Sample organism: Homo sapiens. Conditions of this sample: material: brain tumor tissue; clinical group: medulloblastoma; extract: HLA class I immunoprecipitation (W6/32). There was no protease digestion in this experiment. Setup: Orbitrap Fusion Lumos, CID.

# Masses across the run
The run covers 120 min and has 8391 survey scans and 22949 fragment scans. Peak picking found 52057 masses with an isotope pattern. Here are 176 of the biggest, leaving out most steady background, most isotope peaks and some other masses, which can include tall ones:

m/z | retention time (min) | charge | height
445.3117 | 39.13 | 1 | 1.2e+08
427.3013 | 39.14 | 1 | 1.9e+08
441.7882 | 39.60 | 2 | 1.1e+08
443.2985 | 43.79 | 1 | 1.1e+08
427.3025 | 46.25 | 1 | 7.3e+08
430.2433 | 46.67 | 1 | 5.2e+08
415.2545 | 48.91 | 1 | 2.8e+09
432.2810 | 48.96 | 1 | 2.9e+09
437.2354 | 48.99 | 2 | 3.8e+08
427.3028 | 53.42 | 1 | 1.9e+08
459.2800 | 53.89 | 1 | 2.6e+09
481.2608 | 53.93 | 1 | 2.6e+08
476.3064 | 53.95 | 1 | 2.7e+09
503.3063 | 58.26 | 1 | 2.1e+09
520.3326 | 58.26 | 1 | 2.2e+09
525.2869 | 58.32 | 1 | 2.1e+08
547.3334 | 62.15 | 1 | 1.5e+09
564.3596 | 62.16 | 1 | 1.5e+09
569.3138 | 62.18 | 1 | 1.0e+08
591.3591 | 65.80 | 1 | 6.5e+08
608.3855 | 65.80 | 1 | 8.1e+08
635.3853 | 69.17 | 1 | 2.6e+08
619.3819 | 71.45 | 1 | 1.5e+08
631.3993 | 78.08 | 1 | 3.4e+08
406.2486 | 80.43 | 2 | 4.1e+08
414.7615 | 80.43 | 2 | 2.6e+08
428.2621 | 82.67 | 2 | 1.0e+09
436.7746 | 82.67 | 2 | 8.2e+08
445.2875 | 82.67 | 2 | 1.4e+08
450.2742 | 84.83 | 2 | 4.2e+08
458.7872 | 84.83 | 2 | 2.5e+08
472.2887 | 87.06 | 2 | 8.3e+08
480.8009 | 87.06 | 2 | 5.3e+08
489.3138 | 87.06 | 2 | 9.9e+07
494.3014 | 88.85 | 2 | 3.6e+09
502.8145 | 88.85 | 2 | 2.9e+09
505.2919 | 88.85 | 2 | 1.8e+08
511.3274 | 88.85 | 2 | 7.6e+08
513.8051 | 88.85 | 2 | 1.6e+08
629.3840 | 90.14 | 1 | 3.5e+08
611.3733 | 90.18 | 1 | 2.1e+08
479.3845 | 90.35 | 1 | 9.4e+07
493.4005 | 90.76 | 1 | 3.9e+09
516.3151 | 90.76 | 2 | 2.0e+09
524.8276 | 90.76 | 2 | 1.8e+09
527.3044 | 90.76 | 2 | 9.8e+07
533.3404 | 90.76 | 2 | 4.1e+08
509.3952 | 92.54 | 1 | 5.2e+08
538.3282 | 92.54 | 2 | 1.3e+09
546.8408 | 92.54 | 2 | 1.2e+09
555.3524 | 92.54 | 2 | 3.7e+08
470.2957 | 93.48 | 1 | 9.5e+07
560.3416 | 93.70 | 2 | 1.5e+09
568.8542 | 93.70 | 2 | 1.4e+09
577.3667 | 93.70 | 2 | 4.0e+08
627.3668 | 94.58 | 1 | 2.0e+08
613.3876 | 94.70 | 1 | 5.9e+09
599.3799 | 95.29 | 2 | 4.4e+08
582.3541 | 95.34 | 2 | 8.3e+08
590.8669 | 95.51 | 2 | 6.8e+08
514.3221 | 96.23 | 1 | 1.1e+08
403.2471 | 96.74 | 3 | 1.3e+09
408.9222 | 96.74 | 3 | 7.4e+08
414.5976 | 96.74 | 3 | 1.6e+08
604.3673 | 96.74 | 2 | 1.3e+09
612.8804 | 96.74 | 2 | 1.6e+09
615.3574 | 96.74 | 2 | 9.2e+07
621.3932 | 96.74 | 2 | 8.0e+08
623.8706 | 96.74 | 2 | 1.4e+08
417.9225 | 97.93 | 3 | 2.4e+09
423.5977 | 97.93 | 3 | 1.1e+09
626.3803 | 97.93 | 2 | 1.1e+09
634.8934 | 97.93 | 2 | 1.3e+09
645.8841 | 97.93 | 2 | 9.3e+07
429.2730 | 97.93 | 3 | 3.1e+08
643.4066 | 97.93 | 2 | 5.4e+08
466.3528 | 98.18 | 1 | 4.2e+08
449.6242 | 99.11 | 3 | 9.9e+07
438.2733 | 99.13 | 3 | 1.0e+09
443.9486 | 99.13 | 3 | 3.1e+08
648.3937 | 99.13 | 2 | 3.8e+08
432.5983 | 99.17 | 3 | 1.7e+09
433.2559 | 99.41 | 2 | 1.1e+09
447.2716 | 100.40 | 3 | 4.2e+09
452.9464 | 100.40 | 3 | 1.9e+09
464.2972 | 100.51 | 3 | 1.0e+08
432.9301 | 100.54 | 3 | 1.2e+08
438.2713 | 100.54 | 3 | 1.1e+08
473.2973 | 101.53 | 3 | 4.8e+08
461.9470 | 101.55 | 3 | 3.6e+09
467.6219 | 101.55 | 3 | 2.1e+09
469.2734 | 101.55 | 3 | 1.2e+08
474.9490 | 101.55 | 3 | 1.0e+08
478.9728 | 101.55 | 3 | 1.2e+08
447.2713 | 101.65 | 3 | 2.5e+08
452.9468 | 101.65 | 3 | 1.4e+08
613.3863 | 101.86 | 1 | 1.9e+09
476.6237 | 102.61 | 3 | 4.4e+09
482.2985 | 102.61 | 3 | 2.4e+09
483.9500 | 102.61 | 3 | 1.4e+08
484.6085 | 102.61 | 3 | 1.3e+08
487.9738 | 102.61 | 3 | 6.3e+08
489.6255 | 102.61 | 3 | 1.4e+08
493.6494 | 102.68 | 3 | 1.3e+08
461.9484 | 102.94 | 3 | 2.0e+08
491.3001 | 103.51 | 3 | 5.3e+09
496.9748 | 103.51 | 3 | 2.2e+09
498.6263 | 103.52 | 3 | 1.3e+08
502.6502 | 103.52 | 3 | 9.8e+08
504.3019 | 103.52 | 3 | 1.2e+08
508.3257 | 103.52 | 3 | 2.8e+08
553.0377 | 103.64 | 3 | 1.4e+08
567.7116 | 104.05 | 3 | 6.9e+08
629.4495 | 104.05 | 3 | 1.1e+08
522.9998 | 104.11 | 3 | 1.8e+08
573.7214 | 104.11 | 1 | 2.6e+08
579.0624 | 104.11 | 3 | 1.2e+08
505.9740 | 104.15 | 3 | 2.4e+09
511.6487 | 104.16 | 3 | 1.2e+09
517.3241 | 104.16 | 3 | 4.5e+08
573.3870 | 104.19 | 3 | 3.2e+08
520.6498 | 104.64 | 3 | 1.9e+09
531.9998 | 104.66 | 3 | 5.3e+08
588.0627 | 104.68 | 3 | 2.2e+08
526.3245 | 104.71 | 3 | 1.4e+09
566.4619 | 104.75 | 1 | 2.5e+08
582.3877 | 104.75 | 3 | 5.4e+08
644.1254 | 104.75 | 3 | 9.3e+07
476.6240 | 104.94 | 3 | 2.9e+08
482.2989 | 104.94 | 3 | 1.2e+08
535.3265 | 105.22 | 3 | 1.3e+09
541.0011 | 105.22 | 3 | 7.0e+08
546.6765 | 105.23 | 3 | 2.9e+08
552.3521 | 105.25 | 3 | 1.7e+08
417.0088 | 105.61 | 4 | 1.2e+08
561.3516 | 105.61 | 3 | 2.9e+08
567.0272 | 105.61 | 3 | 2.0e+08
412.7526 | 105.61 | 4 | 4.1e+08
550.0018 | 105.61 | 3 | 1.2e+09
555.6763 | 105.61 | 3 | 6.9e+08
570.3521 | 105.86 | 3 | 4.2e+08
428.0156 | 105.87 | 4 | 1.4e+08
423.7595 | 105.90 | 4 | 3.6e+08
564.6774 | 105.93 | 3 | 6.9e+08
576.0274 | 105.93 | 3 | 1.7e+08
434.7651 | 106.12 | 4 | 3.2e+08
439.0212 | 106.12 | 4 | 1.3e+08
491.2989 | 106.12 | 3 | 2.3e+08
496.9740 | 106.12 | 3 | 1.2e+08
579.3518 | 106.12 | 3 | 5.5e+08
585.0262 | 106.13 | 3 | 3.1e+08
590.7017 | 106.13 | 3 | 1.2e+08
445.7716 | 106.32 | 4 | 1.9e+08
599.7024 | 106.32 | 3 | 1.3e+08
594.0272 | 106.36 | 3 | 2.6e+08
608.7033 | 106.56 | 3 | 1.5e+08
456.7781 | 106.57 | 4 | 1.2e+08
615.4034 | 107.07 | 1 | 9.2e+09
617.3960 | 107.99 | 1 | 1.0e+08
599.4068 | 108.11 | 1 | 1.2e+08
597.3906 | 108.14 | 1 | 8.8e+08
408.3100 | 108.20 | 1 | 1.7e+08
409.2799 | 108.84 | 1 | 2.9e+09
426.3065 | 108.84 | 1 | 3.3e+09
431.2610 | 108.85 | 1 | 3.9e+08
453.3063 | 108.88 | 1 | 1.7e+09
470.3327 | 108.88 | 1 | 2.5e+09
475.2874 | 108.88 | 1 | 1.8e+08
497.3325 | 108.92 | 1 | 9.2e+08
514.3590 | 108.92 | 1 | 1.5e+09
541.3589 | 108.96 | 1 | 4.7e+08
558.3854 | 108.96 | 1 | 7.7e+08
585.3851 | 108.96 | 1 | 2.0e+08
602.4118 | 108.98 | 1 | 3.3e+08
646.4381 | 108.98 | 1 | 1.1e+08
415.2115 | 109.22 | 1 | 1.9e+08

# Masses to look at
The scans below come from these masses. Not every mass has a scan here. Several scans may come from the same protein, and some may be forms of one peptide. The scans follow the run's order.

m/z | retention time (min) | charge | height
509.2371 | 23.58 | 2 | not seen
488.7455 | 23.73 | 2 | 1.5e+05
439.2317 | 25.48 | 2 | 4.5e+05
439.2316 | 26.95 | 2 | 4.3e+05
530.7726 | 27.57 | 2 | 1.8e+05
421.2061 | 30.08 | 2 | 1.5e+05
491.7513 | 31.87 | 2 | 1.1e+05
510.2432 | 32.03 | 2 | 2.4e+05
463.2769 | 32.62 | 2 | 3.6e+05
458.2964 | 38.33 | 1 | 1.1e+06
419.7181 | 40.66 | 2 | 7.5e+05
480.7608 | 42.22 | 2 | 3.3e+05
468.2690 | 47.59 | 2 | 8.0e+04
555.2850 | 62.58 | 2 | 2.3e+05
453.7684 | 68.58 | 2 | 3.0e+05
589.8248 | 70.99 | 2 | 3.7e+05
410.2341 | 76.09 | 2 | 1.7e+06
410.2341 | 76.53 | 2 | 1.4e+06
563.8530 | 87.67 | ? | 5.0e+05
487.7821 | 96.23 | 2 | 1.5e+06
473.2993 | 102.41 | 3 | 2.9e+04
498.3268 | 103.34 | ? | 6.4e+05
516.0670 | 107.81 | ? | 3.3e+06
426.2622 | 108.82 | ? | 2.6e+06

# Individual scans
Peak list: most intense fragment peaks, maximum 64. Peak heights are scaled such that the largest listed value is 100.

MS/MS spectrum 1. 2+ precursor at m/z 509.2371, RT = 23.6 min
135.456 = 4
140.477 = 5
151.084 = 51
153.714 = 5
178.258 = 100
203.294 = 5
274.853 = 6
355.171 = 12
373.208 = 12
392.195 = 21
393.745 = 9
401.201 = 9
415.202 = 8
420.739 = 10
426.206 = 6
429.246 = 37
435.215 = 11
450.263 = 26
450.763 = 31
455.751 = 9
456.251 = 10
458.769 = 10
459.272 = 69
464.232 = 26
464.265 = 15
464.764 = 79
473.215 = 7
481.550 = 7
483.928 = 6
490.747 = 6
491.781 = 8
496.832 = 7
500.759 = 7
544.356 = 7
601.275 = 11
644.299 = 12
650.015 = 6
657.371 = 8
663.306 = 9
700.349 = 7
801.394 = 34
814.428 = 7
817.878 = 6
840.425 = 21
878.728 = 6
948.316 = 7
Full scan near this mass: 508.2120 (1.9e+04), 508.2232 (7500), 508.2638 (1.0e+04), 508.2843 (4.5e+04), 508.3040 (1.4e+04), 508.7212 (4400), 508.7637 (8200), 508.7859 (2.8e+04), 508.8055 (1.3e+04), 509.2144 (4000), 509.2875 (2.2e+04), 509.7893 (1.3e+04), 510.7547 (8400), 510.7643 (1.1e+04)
Explained peaks: y(7) at 801.394, y(7)-18^2+ at 392.195, y(3) at 355.171, y(5) at 601.275, b(6) at 663.306, y(7)^2+ at 401.201, y(6) at 700.349
First choice: SETVM[Oxidation]VHQA
Match confidence: 90%
Protein: Sushi domain-containing protein 6 (SUSD6, Q92537)

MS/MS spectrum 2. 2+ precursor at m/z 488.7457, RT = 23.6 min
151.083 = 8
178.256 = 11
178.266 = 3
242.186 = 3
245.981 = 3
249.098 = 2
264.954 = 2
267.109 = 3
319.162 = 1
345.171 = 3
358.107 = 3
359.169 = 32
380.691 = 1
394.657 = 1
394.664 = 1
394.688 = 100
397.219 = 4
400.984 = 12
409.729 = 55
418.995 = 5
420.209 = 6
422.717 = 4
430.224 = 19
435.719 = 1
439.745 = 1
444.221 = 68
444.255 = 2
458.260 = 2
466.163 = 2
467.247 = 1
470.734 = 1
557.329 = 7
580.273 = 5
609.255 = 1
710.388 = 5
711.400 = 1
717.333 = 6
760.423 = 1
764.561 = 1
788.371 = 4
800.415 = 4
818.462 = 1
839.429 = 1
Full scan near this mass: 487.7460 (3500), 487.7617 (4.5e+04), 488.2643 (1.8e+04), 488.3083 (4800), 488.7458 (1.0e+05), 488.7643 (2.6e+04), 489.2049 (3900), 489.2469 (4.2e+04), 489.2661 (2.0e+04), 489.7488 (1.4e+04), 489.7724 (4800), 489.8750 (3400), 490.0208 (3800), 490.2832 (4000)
Explained peaks: b(7)^2+ at 394.688, b(8)^2+ at 444.221, b(6)^2+ at 359.169, b(6) at 717.333, y(7) at 710.388, b(5) at 580.273, b(7) at 788.371, y(4) at 397.219, b(2) at 267.109, b(2)-18 at 249.098, y(8) at 839.429
First choice: HEEAIHAVA
Match confidence: 99%
Protein: Striatin-4 (STRN4, Q9NRL3)
Likely interfering peptide: KETVVTTQA (2+, m/z 488.77): y(3) at 319.162, y(4) at 420.209, b(4) at 458.260, b(5) at 557.329

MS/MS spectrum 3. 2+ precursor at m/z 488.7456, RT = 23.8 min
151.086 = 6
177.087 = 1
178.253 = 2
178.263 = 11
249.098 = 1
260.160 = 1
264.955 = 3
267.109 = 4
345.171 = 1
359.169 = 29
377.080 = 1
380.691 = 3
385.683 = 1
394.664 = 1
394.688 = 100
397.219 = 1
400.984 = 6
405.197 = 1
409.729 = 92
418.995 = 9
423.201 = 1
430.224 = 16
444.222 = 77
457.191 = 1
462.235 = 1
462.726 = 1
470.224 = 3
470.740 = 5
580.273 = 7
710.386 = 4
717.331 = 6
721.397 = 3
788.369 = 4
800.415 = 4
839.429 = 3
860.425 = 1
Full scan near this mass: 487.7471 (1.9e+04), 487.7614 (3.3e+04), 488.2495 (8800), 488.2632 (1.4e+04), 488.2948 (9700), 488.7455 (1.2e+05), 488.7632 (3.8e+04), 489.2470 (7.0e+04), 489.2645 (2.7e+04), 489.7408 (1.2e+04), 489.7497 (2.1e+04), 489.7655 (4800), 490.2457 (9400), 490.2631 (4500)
Same precursor as scan 2 and at about the same time. Recurring here: that scan's b(6), b(6)^2+, b(7), b(7)^2+, b(8)^2+, y(4), y(7) and y(8).
Explained peaks: b(7)^2+ at 394.688, b(8)^2+ at 444.222, b(6)^2+ at 359.169, b(5) at 580.273, b(6) at 717.331, y(7) at 710.386, b(7) at 788.369, b(2) at 267.109, y(8) at 839.429, b(2)-18 at 249.098, y(4) at 397.219, b(7)-18^2+ at 385.683, y(3) at 260.160
First choice: HEEAIHAVA
Match confidence: 99%
Protein: Striatin-4 (STRN4, Q9NRL3)

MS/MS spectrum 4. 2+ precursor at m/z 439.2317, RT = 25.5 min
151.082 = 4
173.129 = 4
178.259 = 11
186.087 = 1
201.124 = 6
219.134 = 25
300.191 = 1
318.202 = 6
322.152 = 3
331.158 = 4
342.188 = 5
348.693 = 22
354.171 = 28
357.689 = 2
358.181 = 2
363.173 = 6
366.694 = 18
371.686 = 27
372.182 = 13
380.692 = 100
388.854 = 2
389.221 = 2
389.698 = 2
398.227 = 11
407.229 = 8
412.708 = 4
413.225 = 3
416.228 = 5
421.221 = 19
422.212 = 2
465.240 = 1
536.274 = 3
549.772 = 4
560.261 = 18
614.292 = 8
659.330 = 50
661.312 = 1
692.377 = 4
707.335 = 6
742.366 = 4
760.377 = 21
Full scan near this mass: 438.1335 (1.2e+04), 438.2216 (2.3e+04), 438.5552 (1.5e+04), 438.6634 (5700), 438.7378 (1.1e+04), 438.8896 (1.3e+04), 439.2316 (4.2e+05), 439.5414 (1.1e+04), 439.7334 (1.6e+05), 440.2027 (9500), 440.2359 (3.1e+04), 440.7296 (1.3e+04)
Explained peaks: b(7)^2+ at 380.692, b(6) at 659.330, b(7)-18^2+ at 371.686, y(2) at 219.134, b(7) at 760.377, b(5) at 560.261, b(7)-17^2+ at 372.182, p-64^2+ at 407.229, y(3) at 318.202, y(2)-18 at 201.124, b(3) at 342.188, y(6) at 692.377, b(7)-18 at 742.366, b(4) at 413.225, y(5) at 536.274, y(4) at 465.240, y(3)-18 at 300.191, b(2) at 186.087
First choice: GQRAM[Oxidation]VTV
Match confidence: 99%
Protein: Integrin alpha-IIb (ITGA2B, P08514)

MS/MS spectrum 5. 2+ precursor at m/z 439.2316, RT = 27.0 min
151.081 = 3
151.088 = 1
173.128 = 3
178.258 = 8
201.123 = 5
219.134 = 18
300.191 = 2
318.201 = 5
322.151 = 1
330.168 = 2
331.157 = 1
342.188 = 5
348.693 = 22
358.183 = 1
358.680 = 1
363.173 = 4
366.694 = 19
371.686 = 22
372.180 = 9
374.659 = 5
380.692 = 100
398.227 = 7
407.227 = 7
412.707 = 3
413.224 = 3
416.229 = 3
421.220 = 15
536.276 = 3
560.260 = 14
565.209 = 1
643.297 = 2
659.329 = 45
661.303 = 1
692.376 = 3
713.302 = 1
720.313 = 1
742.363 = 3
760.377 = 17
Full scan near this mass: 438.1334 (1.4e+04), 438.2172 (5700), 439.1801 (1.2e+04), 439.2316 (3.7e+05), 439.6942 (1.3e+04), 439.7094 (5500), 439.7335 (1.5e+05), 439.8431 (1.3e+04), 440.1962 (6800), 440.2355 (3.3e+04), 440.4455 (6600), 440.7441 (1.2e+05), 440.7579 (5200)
The same precursor as scan 4. Recurring here: that scan's b(5), b(6), b(7), b(7)^2+, y(2), y(3), y(5) and y(6).
Explained peaks: b(7)^2+ at 380.692, b(6) at 659.329, b(7)-18^2+ at 371.686, y(2) at 219.134, b(7) at 760.377, b(5) at 560.260, b(7)-17^2+ at 372.180, b(3) at 342.188, y(3) at 318.201, y(2)-18 at 201.123, b(7)-18 at 742.363, b(4) at 413.224, y(6) at 692.376, y(5) at 536.276, b(6)^2+ at 330.168, y(3)-18 at 300.191
First choice: GQRAM[Oxidation]VTV
Match confidence: 99%
Protein: Integrin alpha-IIb (ITGA2B, P08514)

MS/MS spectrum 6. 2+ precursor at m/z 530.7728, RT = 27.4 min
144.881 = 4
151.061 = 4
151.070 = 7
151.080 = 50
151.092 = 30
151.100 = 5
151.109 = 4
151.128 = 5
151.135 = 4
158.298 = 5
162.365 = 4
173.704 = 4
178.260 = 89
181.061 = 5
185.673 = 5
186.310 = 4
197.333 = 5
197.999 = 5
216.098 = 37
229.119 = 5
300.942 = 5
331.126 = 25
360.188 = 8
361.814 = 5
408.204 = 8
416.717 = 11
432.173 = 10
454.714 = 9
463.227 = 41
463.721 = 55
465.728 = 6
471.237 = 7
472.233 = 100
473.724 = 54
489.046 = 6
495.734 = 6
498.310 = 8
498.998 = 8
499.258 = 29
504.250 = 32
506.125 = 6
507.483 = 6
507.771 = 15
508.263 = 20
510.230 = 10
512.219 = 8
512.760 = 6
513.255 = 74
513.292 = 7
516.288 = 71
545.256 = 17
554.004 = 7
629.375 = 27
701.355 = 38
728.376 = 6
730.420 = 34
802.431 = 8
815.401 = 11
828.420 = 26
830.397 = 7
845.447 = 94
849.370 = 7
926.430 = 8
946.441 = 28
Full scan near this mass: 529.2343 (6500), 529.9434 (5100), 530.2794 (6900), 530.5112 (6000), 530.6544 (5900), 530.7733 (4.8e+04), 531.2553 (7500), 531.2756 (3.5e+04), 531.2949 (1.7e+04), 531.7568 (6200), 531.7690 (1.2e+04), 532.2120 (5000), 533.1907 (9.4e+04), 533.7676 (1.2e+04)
Explained peaks: b(8)^2+ at 472.233, y(7) at 845.447, y(4) at 516.288, b(8)-17^2+ at 463.721, b(8)-18^2+ at 463.227, b(6) at 701.355, b(2) at 216.098, y(6) at 730.420, y(4)-17 at 499.258, y(5) at 629.375, y(7)-17 at 828.420, b(3) at 331.126, b(5) at 545.256, b(7) at 815.401, b(4) at 432.173, b(8)-17 at 926.430, b(7)^2+ at 408.204, y(3) at 360.188, y(2)-17 at 229.119
First choice: SQDTIRNQV
Match confidence: 99%
Protein: UBX domain-containing protein 6 (UBXN6, Q9BZV1)

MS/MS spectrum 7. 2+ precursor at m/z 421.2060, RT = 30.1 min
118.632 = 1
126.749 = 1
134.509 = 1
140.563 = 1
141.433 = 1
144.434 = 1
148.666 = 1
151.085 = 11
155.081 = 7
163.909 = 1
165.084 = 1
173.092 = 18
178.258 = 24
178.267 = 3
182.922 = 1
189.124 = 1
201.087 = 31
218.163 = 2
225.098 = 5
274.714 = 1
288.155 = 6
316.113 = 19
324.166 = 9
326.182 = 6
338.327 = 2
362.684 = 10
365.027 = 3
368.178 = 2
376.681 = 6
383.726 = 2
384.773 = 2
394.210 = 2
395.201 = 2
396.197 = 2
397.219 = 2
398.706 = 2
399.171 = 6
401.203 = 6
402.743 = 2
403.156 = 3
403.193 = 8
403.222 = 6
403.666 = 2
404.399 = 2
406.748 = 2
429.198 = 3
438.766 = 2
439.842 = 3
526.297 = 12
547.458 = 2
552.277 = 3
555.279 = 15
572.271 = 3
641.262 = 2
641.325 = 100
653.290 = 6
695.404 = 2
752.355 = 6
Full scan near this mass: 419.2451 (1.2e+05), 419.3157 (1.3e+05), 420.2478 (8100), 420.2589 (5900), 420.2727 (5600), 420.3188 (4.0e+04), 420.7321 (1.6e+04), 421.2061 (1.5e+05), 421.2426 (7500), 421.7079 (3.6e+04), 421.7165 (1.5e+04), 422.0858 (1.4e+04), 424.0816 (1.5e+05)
Explained peaks: y(6) at 641.325, b(2) at 201.087, b(3) at 316.113, a(2) at 173.092, y(5) at 526.297, internal SHV at 324.166, b(6) at 653.290, y(3) at 326.182, b(7) at 752.355, b(7)^2+ at 376.681, a(4) at 401.203, internal SH at 225.098, b(4) at 429.198, y(4)-18 at 395.201, y(2) at 189.124
First choice: AEDLSHVA
Match confidence: 99%
Protein: Serine/threonine-protein kinase SMG1 (SMG1, Q96Q15)

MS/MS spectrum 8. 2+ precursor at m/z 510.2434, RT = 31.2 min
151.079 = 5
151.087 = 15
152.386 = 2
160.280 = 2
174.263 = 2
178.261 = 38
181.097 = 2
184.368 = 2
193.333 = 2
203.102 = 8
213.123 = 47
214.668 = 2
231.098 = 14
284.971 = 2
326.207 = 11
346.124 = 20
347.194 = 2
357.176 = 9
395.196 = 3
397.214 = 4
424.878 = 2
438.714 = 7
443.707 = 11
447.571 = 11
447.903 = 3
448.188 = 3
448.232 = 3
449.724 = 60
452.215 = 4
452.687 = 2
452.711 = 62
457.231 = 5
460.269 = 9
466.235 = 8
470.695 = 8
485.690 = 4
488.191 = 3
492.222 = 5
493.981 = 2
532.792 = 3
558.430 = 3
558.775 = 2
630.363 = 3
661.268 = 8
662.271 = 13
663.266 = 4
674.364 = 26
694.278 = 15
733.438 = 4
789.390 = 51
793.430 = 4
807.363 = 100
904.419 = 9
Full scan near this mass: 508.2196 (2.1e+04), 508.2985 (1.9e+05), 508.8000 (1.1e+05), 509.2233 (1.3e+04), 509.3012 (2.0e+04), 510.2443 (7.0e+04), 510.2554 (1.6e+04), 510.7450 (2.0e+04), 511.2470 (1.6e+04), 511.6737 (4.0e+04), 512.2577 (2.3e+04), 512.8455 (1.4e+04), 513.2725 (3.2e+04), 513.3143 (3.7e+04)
Explained peaks: b(7) at 807.363, b(8)^2+ at 452.711, y(7) at 789.390, y(2) at 213.123, y(6) at 674.364, b(3) at 346.124, b(6) at 694.278, b(2) at 231.098, y(3) at 326.207, b(8)-18^2+ at 443.707, b(8) at 904.419, a(2) at 203.102, y(7)^2+ at 395.196
First choice: TEDPNHLPP
Match confidence: 99%
Protein: Homocysteine-responsive endoplasmic reticulum-resident ubiquitin-like domain member 1 protein (HERPUD1, Q15011)

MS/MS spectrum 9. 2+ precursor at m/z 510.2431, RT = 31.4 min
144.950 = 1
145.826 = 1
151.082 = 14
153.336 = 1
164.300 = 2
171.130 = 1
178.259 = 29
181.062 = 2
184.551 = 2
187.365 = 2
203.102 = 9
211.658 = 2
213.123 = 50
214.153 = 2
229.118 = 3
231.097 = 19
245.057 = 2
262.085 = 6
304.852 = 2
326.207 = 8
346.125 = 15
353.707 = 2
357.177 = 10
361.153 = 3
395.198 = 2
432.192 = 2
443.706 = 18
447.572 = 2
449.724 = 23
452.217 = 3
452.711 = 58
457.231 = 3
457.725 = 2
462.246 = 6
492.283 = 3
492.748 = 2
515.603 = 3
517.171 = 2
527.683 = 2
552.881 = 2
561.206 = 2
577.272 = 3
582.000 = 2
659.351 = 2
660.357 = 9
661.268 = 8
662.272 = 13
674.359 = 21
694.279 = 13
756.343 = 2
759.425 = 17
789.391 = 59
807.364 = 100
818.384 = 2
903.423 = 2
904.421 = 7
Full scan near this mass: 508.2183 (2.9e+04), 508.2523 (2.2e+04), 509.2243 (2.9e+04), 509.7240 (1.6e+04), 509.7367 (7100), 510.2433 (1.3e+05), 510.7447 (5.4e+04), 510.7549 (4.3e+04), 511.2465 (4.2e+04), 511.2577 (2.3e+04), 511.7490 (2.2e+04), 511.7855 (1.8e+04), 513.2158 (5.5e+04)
The same precursor as scan 8 and at about the same time. Shared peaks include scan 8's b(7), b(8), b(8)^2+, y(2), y(3), y(6), y(7) and y(7)^2+.
Explained peaks: b(7) at 807.364, y(7) at 789.391, b(8)^2+ at 452.711, y(2) at 213.123, y(6) at 674.359, b(2) at 231.097, b(8)-18^2+ at 443.706, b(3) at 346.125, b(6) at 694.279, a(2) at 203.102, y(3) at 326.207, b(8) at 904.421, internal PNHL at 462.246, y(7)^2+ at 395.198
First choice: TEDPNHLPP
Match confidence: 99%
Protein: Homocysteine-responsive endoplasmic reticulum-resident ubiquitin-like domain member 1 protein (HERPUD1, Q15011)

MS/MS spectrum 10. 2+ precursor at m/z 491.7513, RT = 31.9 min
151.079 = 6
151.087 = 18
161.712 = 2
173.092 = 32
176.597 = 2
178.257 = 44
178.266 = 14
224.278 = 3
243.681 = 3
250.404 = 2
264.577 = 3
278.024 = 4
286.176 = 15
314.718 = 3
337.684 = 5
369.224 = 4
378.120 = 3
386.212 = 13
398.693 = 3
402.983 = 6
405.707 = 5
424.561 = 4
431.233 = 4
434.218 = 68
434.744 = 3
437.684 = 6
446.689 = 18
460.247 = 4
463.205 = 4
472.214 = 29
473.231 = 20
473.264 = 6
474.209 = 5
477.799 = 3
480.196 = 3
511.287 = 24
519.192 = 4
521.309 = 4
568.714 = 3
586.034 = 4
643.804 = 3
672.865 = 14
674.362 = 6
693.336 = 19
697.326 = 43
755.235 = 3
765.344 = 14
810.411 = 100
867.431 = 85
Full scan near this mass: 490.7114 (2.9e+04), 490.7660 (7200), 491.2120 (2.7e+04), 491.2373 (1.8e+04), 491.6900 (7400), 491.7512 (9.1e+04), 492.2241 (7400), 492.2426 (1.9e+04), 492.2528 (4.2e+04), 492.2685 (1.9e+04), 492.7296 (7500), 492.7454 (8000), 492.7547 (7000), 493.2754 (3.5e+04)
Explained peaks: b(7) at 810.411, b(8) at 867.431, b(8)^2+ at 434.218, b(6) at 697.326, y(2) at 173.092, b(4) at 472.214, y(5) at 511.287, y(3) at 286.176, b(7)^2+ at 405.707
First choice: READPQLGP
Match confidence: 98%
Protein: Polycomb protein SCMH1 (SCMH1, Q96GD3)

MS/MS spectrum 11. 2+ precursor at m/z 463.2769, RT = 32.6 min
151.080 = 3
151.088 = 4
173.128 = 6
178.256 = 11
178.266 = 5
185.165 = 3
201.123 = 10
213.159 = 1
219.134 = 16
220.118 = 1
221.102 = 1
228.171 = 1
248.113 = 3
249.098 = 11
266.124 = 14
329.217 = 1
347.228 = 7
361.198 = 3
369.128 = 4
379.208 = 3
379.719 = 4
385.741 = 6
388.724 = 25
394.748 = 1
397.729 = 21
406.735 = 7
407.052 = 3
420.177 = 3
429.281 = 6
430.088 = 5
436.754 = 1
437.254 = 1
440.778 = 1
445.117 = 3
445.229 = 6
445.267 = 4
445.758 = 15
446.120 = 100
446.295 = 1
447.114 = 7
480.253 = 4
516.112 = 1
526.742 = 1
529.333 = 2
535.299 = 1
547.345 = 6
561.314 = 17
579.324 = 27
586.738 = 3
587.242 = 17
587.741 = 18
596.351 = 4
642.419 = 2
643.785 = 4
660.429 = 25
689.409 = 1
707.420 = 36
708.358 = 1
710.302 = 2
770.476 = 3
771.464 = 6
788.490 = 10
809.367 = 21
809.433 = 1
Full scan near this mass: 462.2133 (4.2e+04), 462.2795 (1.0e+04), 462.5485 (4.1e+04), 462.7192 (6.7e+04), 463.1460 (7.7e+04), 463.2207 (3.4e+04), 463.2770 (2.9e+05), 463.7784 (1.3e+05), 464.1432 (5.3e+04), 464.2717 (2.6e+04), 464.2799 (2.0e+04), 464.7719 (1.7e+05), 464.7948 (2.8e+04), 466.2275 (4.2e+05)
Explained peaks: b(6) at 707.420, b(5) at 579.324, b(7)-18^2+ at 388.724, y(6) at 660.429, b(7)^2+ at 397.729, b(5)-18 at 561.314, y(2) at 219.134, b(2) at 266.124, b(2)-17 at 249.098, y(7) at 788.490, y(2)-18 at 201.123, y(3) at 347.228, y(7)-18^2+ at 385.741, y(7)-17 at 771.464, y(5) at 547.345, b(4) at 480.253, b(2)-18 at 248.113, b(3)-18 at 361.198, y(7)-18 at 770.476, b(3) at 379.208, y(6)-18 at 642.419, y(5)-18 at 529.333, y(4) at 446.295, b(6)-18 at 689.409, y(3)-18 at 329.217, internal VK at 228.171, y(7)^2+ at 394.748
First choice: HQLTVKSL
Match confidence: 99%
Protein: Protein DOP1B (DOP1B, Q9Y3R5)

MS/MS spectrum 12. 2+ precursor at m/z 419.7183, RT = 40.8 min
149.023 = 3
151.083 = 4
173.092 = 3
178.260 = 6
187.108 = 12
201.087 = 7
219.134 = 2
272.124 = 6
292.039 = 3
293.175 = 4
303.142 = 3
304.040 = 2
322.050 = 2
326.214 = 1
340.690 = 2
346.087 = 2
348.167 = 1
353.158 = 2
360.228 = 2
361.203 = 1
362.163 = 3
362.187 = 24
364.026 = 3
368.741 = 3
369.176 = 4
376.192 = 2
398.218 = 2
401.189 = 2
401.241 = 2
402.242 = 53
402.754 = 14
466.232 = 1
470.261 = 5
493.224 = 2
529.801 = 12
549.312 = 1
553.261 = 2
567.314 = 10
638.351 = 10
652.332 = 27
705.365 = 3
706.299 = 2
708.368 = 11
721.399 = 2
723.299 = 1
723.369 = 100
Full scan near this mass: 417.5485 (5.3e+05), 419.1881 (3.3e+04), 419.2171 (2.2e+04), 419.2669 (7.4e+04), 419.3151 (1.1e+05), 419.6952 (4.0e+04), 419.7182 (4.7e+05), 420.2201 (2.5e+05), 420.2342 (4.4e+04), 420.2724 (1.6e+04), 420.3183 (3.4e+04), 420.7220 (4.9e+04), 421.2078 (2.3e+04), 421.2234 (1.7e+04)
Explained peaks: b(8) at 723.369, b(7) at 652.332, y(2) at 187.108, y(6) at 567.314, y(7) at 638.351, b(2) at 201.087, b(3) at 272.124, y(5) at 470.261, b(4) at 369.176, a(2) at 173.092, b(6) at 553.261, b(5) at 466.232
First choice: AEAPPSVAP
Match confidence: 99%
Protein: Protein Daple (CCDC88C, Q9P219)

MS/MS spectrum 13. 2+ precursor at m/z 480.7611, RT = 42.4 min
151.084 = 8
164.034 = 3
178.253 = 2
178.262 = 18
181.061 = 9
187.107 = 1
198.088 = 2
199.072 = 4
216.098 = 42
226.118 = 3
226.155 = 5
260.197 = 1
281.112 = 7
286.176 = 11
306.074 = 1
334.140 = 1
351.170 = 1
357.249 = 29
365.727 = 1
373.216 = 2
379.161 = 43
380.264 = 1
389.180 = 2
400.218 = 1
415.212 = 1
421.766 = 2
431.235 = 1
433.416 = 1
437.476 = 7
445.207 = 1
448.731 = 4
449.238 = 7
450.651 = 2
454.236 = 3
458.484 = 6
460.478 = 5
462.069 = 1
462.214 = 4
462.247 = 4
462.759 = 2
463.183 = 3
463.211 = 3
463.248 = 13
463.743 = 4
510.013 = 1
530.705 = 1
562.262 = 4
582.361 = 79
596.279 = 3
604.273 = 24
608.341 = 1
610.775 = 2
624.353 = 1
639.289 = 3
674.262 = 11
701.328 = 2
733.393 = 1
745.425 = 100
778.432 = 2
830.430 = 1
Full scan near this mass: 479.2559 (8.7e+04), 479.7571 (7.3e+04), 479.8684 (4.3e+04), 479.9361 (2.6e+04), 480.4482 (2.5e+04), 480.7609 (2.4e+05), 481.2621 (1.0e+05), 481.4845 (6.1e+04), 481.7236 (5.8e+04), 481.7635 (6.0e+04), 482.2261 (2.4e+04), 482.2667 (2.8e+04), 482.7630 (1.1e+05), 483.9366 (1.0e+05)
Explained peaks: y(6) at 745.425, y(5) at 582.361, b(3) at 379.161, b(2) at 216.098, y(3) at 357.249, b(5) at 604.273, internal PK at 226.155, b(2)-17 at 199.072, internal PQ at 226.118, y(6)^2+ at 373.216, internal QYP at 389.180, b(2)-18 at 198.088, b(6) at 701.328, y(2) at 260.197, b(7)^2+ at 415.212, a(3) at 351.170
First choice: SQYPQPKL
Match confidence: 98%
Protein: Globoside alpha-1,3-N-acetylgalactosaminyltransferase 1 (GBGT1, Q8N5D6)

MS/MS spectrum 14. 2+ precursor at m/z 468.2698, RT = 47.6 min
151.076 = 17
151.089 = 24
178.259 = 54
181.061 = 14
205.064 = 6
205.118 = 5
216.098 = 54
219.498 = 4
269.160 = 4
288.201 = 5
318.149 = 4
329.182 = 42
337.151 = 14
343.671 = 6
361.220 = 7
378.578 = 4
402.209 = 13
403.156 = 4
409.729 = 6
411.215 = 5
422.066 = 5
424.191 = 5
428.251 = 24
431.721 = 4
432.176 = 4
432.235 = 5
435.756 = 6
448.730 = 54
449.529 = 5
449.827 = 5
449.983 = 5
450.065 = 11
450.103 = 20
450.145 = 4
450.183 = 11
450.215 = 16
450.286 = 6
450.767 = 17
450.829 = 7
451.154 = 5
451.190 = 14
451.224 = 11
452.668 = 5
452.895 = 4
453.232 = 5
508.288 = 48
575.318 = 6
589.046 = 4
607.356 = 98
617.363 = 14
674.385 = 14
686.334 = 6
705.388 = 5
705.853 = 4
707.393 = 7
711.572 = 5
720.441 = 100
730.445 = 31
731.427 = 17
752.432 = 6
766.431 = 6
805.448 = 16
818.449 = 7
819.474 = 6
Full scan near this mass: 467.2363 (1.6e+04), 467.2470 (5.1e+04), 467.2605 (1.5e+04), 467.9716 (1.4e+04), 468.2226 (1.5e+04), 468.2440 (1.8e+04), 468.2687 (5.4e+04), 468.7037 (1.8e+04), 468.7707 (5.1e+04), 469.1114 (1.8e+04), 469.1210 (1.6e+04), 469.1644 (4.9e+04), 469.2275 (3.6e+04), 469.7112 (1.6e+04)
Explained peaks: y(6) at 720.441, y(5) at 607.356, b(2) at 216.098, y(4) at 508.288, b(3) at 329.182, b(4) at 428.251, b(6) at 731.427, y(3) at 361.220, b(7) at 818.449, b(7)^2+ at 409.729, b(5) at 575.318, y(2) at 205.118
First choice: SQIVFRSV
Match confidence: 99%
Protein: Inactive phospholipase C-like protein 2 (PLCL2, Q9UPR0)

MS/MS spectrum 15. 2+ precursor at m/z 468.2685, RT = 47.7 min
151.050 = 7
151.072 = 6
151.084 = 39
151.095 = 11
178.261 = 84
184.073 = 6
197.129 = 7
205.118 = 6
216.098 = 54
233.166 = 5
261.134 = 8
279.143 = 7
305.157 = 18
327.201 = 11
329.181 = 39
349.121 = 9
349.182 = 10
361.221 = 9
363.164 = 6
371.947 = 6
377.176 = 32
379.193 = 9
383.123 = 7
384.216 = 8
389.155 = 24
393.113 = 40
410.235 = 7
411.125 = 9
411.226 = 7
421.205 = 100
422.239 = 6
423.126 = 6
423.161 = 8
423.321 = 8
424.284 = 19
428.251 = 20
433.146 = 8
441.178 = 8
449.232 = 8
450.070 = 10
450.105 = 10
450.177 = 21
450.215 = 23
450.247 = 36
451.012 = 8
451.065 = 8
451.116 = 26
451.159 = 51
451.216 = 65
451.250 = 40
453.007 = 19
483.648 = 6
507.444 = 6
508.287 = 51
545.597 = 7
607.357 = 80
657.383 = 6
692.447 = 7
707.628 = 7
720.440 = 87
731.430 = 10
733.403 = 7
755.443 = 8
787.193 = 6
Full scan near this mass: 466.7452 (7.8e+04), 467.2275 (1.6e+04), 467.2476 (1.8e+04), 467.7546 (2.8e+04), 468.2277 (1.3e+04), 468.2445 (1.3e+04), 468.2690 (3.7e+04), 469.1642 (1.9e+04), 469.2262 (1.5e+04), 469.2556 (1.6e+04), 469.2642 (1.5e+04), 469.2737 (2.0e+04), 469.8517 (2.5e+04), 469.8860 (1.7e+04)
The same precursor as scan 14 and at about the same time. The peaks in common include scan 14's b(2), b(3), b(4), y(2), y(3), y(4), y(5) and y(6).
Explained peaks: y(6) at 720.440, y(5) at 607.357, b(2) at 216.098, y(4) at 508.287, b(3) at 329.181, b(4) at 428.251, y(3) at 361.221, b(4)-17 at 411.226, b(4)-18 at 410.235, y(2) at 205.118
First choice: SQIVFRSV
Match confidence: 99%
Protein: Inactive phospholipase C-like protein 2 (PLCL2, Q9UPR0)

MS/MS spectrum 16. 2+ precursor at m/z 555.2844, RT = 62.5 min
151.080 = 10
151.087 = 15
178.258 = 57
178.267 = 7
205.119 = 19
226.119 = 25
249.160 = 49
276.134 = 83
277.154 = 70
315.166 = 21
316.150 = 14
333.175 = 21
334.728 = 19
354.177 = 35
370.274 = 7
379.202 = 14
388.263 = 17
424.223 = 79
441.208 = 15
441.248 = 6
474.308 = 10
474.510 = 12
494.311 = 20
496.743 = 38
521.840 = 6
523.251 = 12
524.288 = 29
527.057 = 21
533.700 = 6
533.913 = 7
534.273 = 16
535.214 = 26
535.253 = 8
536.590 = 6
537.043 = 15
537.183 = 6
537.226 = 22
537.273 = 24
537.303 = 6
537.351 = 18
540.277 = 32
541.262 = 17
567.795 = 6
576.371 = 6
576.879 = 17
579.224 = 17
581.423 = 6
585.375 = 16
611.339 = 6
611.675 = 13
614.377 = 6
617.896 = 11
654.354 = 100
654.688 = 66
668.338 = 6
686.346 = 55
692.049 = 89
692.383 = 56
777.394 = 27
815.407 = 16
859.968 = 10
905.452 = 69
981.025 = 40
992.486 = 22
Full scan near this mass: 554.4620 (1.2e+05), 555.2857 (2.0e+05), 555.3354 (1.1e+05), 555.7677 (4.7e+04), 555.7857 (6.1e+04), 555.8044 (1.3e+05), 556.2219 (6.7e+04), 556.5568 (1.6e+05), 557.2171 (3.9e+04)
Explained peaks: b(3) at 424.223, b(2) at 277.154, b(7) at 905.452, y(6) at 686.346, a(2) at 249.160, internal QPQ at 354.177, y(5)-18 at 540.277, b(6) at 777.394, b(8) at 992.486, y(3) at 333.175, y(3)-18 at 315.166, y(2) at 205.119, y(5)-17 at 541.262, y(7)-18 at 815.407, b(4)-18 at 534.273, internal PQQS at 441.208, y(3)-17 at 316.150, b(4)-17 at 535.253, y(6)-18 at 668.338
First choice: YIFQPQQSV
Match confidence: 99%
Protein: Transcription initiation factor IIA subunit 1 (GTF2A1, P52655)

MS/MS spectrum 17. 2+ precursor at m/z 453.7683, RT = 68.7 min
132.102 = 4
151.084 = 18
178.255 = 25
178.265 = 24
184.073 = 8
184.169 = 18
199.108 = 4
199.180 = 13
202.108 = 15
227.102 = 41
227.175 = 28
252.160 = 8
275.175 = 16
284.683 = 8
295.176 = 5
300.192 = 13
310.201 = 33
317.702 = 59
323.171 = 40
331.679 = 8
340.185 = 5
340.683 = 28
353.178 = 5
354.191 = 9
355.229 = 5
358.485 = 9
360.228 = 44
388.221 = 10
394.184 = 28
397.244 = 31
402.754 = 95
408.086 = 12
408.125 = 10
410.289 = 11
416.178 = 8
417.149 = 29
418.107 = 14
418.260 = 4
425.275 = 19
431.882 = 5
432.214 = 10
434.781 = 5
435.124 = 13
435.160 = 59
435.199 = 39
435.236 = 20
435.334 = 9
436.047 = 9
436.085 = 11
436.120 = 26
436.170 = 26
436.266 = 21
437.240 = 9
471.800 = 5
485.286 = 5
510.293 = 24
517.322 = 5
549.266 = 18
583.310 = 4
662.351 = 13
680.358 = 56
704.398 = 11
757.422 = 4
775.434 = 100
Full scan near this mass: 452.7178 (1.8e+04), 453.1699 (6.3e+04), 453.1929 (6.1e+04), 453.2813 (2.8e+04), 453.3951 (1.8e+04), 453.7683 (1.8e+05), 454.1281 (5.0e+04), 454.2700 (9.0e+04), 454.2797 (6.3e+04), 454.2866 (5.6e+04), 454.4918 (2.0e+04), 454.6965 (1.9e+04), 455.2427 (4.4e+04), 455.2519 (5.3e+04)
Explained peaks: b(8) at 775.434, y(7) at 680.358, internal GPPA at 323.171, y(4) at 397.244, b(2) at 227.175, b(5) at 510.293, internal PEGPPA at 549.266, a(2) at 199.180, y(3) at 300.192, y(7)-18 at 662.351, b(7) at 704.398, internal LPE at 340.185, b(8)-18 at 757.422, y(1) at 132.102, y(6) at 583.310
First choice: LLPEGPPAI
Match confidence: 99%
Protein: Homocysteine-responsive endoplasmic reticulum-resident ubiquitin-like domain member 1 protein (HERPUD1, Q15011)

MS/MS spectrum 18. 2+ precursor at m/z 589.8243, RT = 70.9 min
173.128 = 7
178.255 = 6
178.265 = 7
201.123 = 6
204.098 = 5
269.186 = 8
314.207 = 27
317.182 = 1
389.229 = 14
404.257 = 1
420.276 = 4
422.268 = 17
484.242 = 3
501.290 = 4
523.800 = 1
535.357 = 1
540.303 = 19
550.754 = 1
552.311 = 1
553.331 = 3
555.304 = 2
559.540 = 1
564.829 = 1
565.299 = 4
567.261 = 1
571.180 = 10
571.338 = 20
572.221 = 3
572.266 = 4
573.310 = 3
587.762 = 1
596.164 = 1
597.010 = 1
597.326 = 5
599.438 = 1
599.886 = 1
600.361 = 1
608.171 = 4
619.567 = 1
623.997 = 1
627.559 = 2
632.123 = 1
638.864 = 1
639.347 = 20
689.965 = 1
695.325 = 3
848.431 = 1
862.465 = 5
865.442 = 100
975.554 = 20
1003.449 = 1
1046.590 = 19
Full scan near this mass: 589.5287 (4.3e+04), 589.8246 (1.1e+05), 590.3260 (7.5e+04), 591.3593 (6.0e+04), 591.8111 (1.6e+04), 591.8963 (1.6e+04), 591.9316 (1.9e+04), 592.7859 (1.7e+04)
Explained peaks: y(9) at 865.442, b(3) at 314.207, y(7) at 639.347, b(10) at 975.554, b(5) at 540.303, b(11) at 1046.590, a(2) at 173.128, b(2) at 201.123, b(9) at 862.465, b(6) at 597.326, y(2) at 204.098, y(6)-17 at 565.299, y(3) at 317.182
First choice: SLLPEGPPAIAN
Match confidence: 99%
Protein: Homocysteine-responsive endoplasmic reticulum-resident ubiquitin-like domain member 1 protein (HERPUD1, Q15011)

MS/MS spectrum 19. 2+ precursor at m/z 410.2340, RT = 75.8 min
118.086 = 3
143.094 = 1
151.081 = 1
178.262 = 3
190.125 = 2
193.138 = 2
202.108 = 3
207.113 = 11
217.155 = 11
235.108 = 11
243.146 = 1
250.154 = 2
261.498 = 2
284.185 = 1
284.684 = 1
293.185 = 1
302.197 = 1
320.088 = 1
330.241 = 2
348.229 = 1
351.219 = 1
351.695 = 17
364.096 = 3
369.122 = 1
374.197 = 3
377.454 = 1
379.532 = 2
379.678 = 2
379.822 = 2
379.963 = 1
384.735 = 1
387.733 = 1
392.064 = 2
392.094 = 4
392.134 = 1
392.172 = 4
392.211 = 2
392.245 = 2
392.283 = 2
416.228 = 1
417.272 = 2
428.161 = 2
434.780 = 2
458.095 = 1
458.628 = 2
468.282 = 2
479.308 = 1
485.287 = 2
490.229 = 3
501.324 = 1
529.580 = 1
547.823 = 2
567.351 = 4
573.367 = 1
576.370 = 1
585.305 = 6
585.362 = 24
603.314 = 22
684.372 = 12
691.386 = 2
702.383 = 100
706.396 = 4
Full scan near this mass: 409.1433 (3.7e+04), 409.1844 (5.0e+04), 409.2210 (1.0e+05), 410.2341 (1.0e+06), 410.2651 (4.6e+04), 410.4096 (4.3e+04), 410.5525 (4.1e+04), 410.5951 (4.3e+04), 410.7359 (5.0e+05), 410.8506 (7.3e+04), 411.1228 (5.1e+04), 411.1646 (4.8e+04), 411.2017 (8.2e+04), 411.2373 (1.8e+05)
Explained peaks: b(7) at 702.383, y(6) at 585.362, b(6) at 603.314, b(7)-18 at 684.372, y(2) at 217.155, a(2) at 207.113, b(2) at 235.108, b(6)-18 at 585.305, y(6)-18 at 567.351, b(5) at 490.229, y(1) at 118.086, y(4) at 417.272, y(3) at 330.241, internal PASLV at 468.282
First choice: SFPASLVV
Match confidence: 99%
Protein: Integrin alpha-IIb (ITGA2B, P08514)

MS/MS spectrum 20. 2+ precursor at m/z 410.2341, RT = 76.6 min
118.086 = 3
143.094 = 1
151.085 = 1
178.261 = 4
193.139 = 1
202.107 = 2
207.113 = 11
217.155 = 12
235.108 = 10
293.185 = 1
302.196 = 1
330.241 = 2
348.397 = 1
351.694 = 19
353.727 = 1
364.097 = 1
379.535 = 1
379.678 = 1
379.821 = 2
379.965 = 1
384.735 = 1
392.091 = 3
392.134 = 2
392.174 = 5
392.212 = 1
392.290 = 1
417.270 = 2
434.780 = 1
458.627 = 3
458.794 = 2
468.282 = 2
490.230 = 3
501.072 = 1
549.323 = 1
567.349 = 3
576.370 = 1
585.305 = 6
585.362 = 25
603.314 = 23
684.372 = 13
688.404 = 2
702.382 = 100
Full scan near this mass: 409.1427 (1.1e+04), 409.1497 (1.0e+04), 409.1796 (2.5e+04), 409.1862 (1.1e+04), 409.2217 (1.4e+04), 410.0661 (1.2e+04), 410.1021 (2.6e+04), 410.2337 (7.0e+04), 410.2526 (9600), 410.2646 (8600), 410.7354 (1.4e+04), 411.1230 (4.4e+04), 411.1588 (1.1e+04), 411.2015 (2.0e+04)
The same precursor as scan 19. Shared peaks include scan 19's b(5), b(6), b(7), y(1), y(2), y(3), y(4) and y(6).
Explained peaks: b(7) at 702.382, y(6) at 585.362, b(6) at 603.314, b(7)-18 at 684.372, y(2) at 217.155, a(2) at 207.113, b(2) at 235.108, b(6)-18 at 585.305, y(6)-18 at 567.349, b(5) at 490.230, y(1) at 118.086, y(4) at 417.270, internal PASLV at 468.282, y(3) at 330.241
First choice: SFPASLVV
Match confidence: 99%
Protein: Integrin alpha-IIb (ITGA2B, P08514)

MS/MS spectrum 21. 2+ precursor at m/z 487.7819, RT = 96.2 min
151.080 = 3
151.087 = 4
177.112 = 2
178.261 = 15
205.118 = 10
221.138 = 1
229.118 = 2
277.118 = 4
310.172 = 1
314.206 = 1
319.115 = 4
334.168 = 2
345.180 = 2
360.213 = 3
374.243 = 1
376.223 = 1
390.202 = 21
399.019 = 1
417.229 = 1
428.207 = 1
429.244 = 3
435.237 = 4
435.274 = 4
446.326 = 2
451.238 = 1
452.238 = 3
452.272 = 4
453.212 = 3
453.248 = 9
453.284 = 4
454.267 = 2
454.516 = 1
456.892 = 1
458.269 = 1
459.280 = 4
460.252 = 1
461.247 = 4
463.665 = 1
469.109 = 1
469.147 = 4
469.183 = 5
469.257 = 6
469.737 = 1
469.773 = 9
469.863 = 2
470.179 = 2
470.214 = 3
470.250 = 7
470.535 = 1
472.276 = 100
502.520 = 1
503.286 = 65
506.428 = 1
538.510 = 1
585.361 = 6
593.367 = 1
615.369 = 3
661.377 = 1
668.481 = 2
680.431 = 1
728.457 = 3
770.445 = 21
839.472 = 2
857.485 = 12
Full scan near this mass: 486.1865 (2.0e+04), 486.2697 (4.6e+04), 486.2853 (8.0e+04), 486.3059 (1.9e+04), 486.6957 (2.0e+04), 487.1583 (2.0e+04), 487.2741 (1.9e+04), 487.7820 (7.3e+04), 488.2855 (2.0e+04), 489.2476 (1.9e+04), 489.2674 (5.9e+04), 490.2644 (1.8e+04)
Explained peaks: y(5) at 472.276, b(4) at 503.286, b(7) at 770.445, b(3) at 390.202, b(8) at 857.485, y(2) at 205.118, y(6) at 585.361, b(2) at 277.118, y(5)-18 at 454.267, b(8)-18 at 839.472, y(7)-18 at 680.431
First choice: FEILPGLSV
Match confidence: 99%
Protein: NADH dehydrogenase [ubiquinone] 1 alpha subcomplex subunit 1 (NDUFA1, O15239)

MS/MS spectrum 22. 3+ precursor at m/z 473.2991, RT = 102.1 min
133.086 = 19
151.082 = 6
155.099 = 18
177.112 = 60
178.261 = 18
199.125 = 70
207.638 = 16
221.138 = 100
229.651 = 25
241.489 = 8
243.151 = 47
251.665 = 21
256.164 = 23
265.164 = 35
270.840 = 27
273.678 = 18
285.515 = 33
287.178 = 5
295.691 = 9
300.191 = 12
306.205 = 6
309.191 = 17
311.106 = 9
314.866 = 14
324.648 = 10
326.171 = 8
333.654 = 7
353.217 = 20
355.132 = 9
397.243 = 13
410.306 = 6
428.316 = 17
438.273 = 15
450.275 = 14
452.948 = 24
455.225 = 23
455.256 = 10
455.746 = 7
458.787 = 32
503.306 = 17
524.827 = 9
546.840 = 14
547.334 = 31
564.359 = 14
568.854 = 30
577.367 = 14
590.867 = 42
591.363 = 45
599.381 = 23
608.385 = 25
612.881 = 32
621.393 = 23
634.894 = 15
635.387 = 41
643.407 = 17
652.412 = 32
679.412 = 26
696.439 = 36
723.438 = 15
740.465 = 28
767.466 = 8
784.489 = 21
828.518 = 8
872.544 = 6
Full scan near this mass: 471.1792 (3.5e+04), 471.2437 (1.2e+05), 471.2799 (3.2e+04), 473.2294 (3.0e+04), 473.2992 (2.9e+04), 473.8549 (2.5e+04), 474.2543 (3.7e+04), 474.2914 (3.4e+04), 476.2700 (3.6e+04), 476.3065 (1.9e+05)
Explained peaks: no ion series assigned
First choice: unknown

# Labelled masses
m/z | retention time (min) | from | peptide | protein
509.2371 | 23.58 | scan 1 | SETVM[Oxidation]VHQA | SUSD6
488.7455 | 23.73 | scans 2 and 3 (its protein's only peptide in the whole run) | HEEAIHAVA | STRN4 (rests on one peptide)
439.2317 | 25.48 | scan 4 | GQRAM[Oxidation]VTV | ITGA2B
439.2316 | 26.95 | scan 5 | GQRAM[Oxidation]VTV | ITGA2B
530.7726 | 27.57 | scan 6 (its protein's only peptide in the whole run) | SQDTIRNQV | UBXN6 (rests on one peptide)
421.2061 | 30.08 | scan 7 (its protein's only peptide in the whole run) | AEDLSHVA | SMG1 (rests on one peptide)
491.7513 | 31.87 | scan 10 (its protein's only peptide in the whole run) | READPQLGP | SCMH1 (rests on one peptide)
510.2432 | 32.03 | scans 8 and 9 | TEDPNHLPP | HERPUD1
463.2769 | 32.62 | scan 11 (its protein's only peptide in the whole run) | HQLTVKSL | DOP1B (rests on one peptide)
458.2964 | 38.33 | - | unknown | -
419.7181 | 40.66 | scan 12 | AEAPPSVAP | CCDC88C
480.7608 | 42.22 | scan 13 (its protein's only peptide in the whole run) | SQYPQPKL | GBGT1 (rests on one peptide)
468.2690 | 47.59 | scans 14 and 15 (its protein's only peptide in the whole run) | SQIVFRSV | PLCL2 (rests on one peptide)
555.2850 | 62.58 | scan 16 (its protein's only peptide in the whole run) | YIFQPQQSV | GTF2A1 (rests on one peptide)
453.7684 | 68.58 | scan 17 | LLPEGPPAI | HERPUD1
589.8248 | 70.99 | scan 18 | SLLPEGPPAIAN | HERPUD1
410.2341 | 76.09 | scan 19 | SFPASLVV | ITGA2B
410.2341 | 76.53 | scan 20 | SFPASLVV | ITGA2B
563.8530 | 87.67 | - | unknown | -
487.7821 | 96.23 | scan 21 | FEILPGLSV | NDUFA1
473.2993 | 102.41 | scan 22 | unknown | -
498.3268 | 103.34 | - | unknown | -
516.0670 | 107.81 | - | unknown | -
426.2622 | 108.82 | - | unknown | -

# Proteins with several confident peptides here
- Scans 4, 5, 19 and 20: 2 peptides of Integrin alpha-IIb (ITGA2B, P08514). These scans cover residues 785-792 and 929-936 of its 1039 residues.
- Scans 8, 9, 17 and 18: 3 peptides of Homocysteine-responsive endoplasmic reticulum-resident ubiquitin-like domain member 1 protein (HERPUD1, Q15011). These scans cover residues 344-352 and 380-391 of its 391 residues.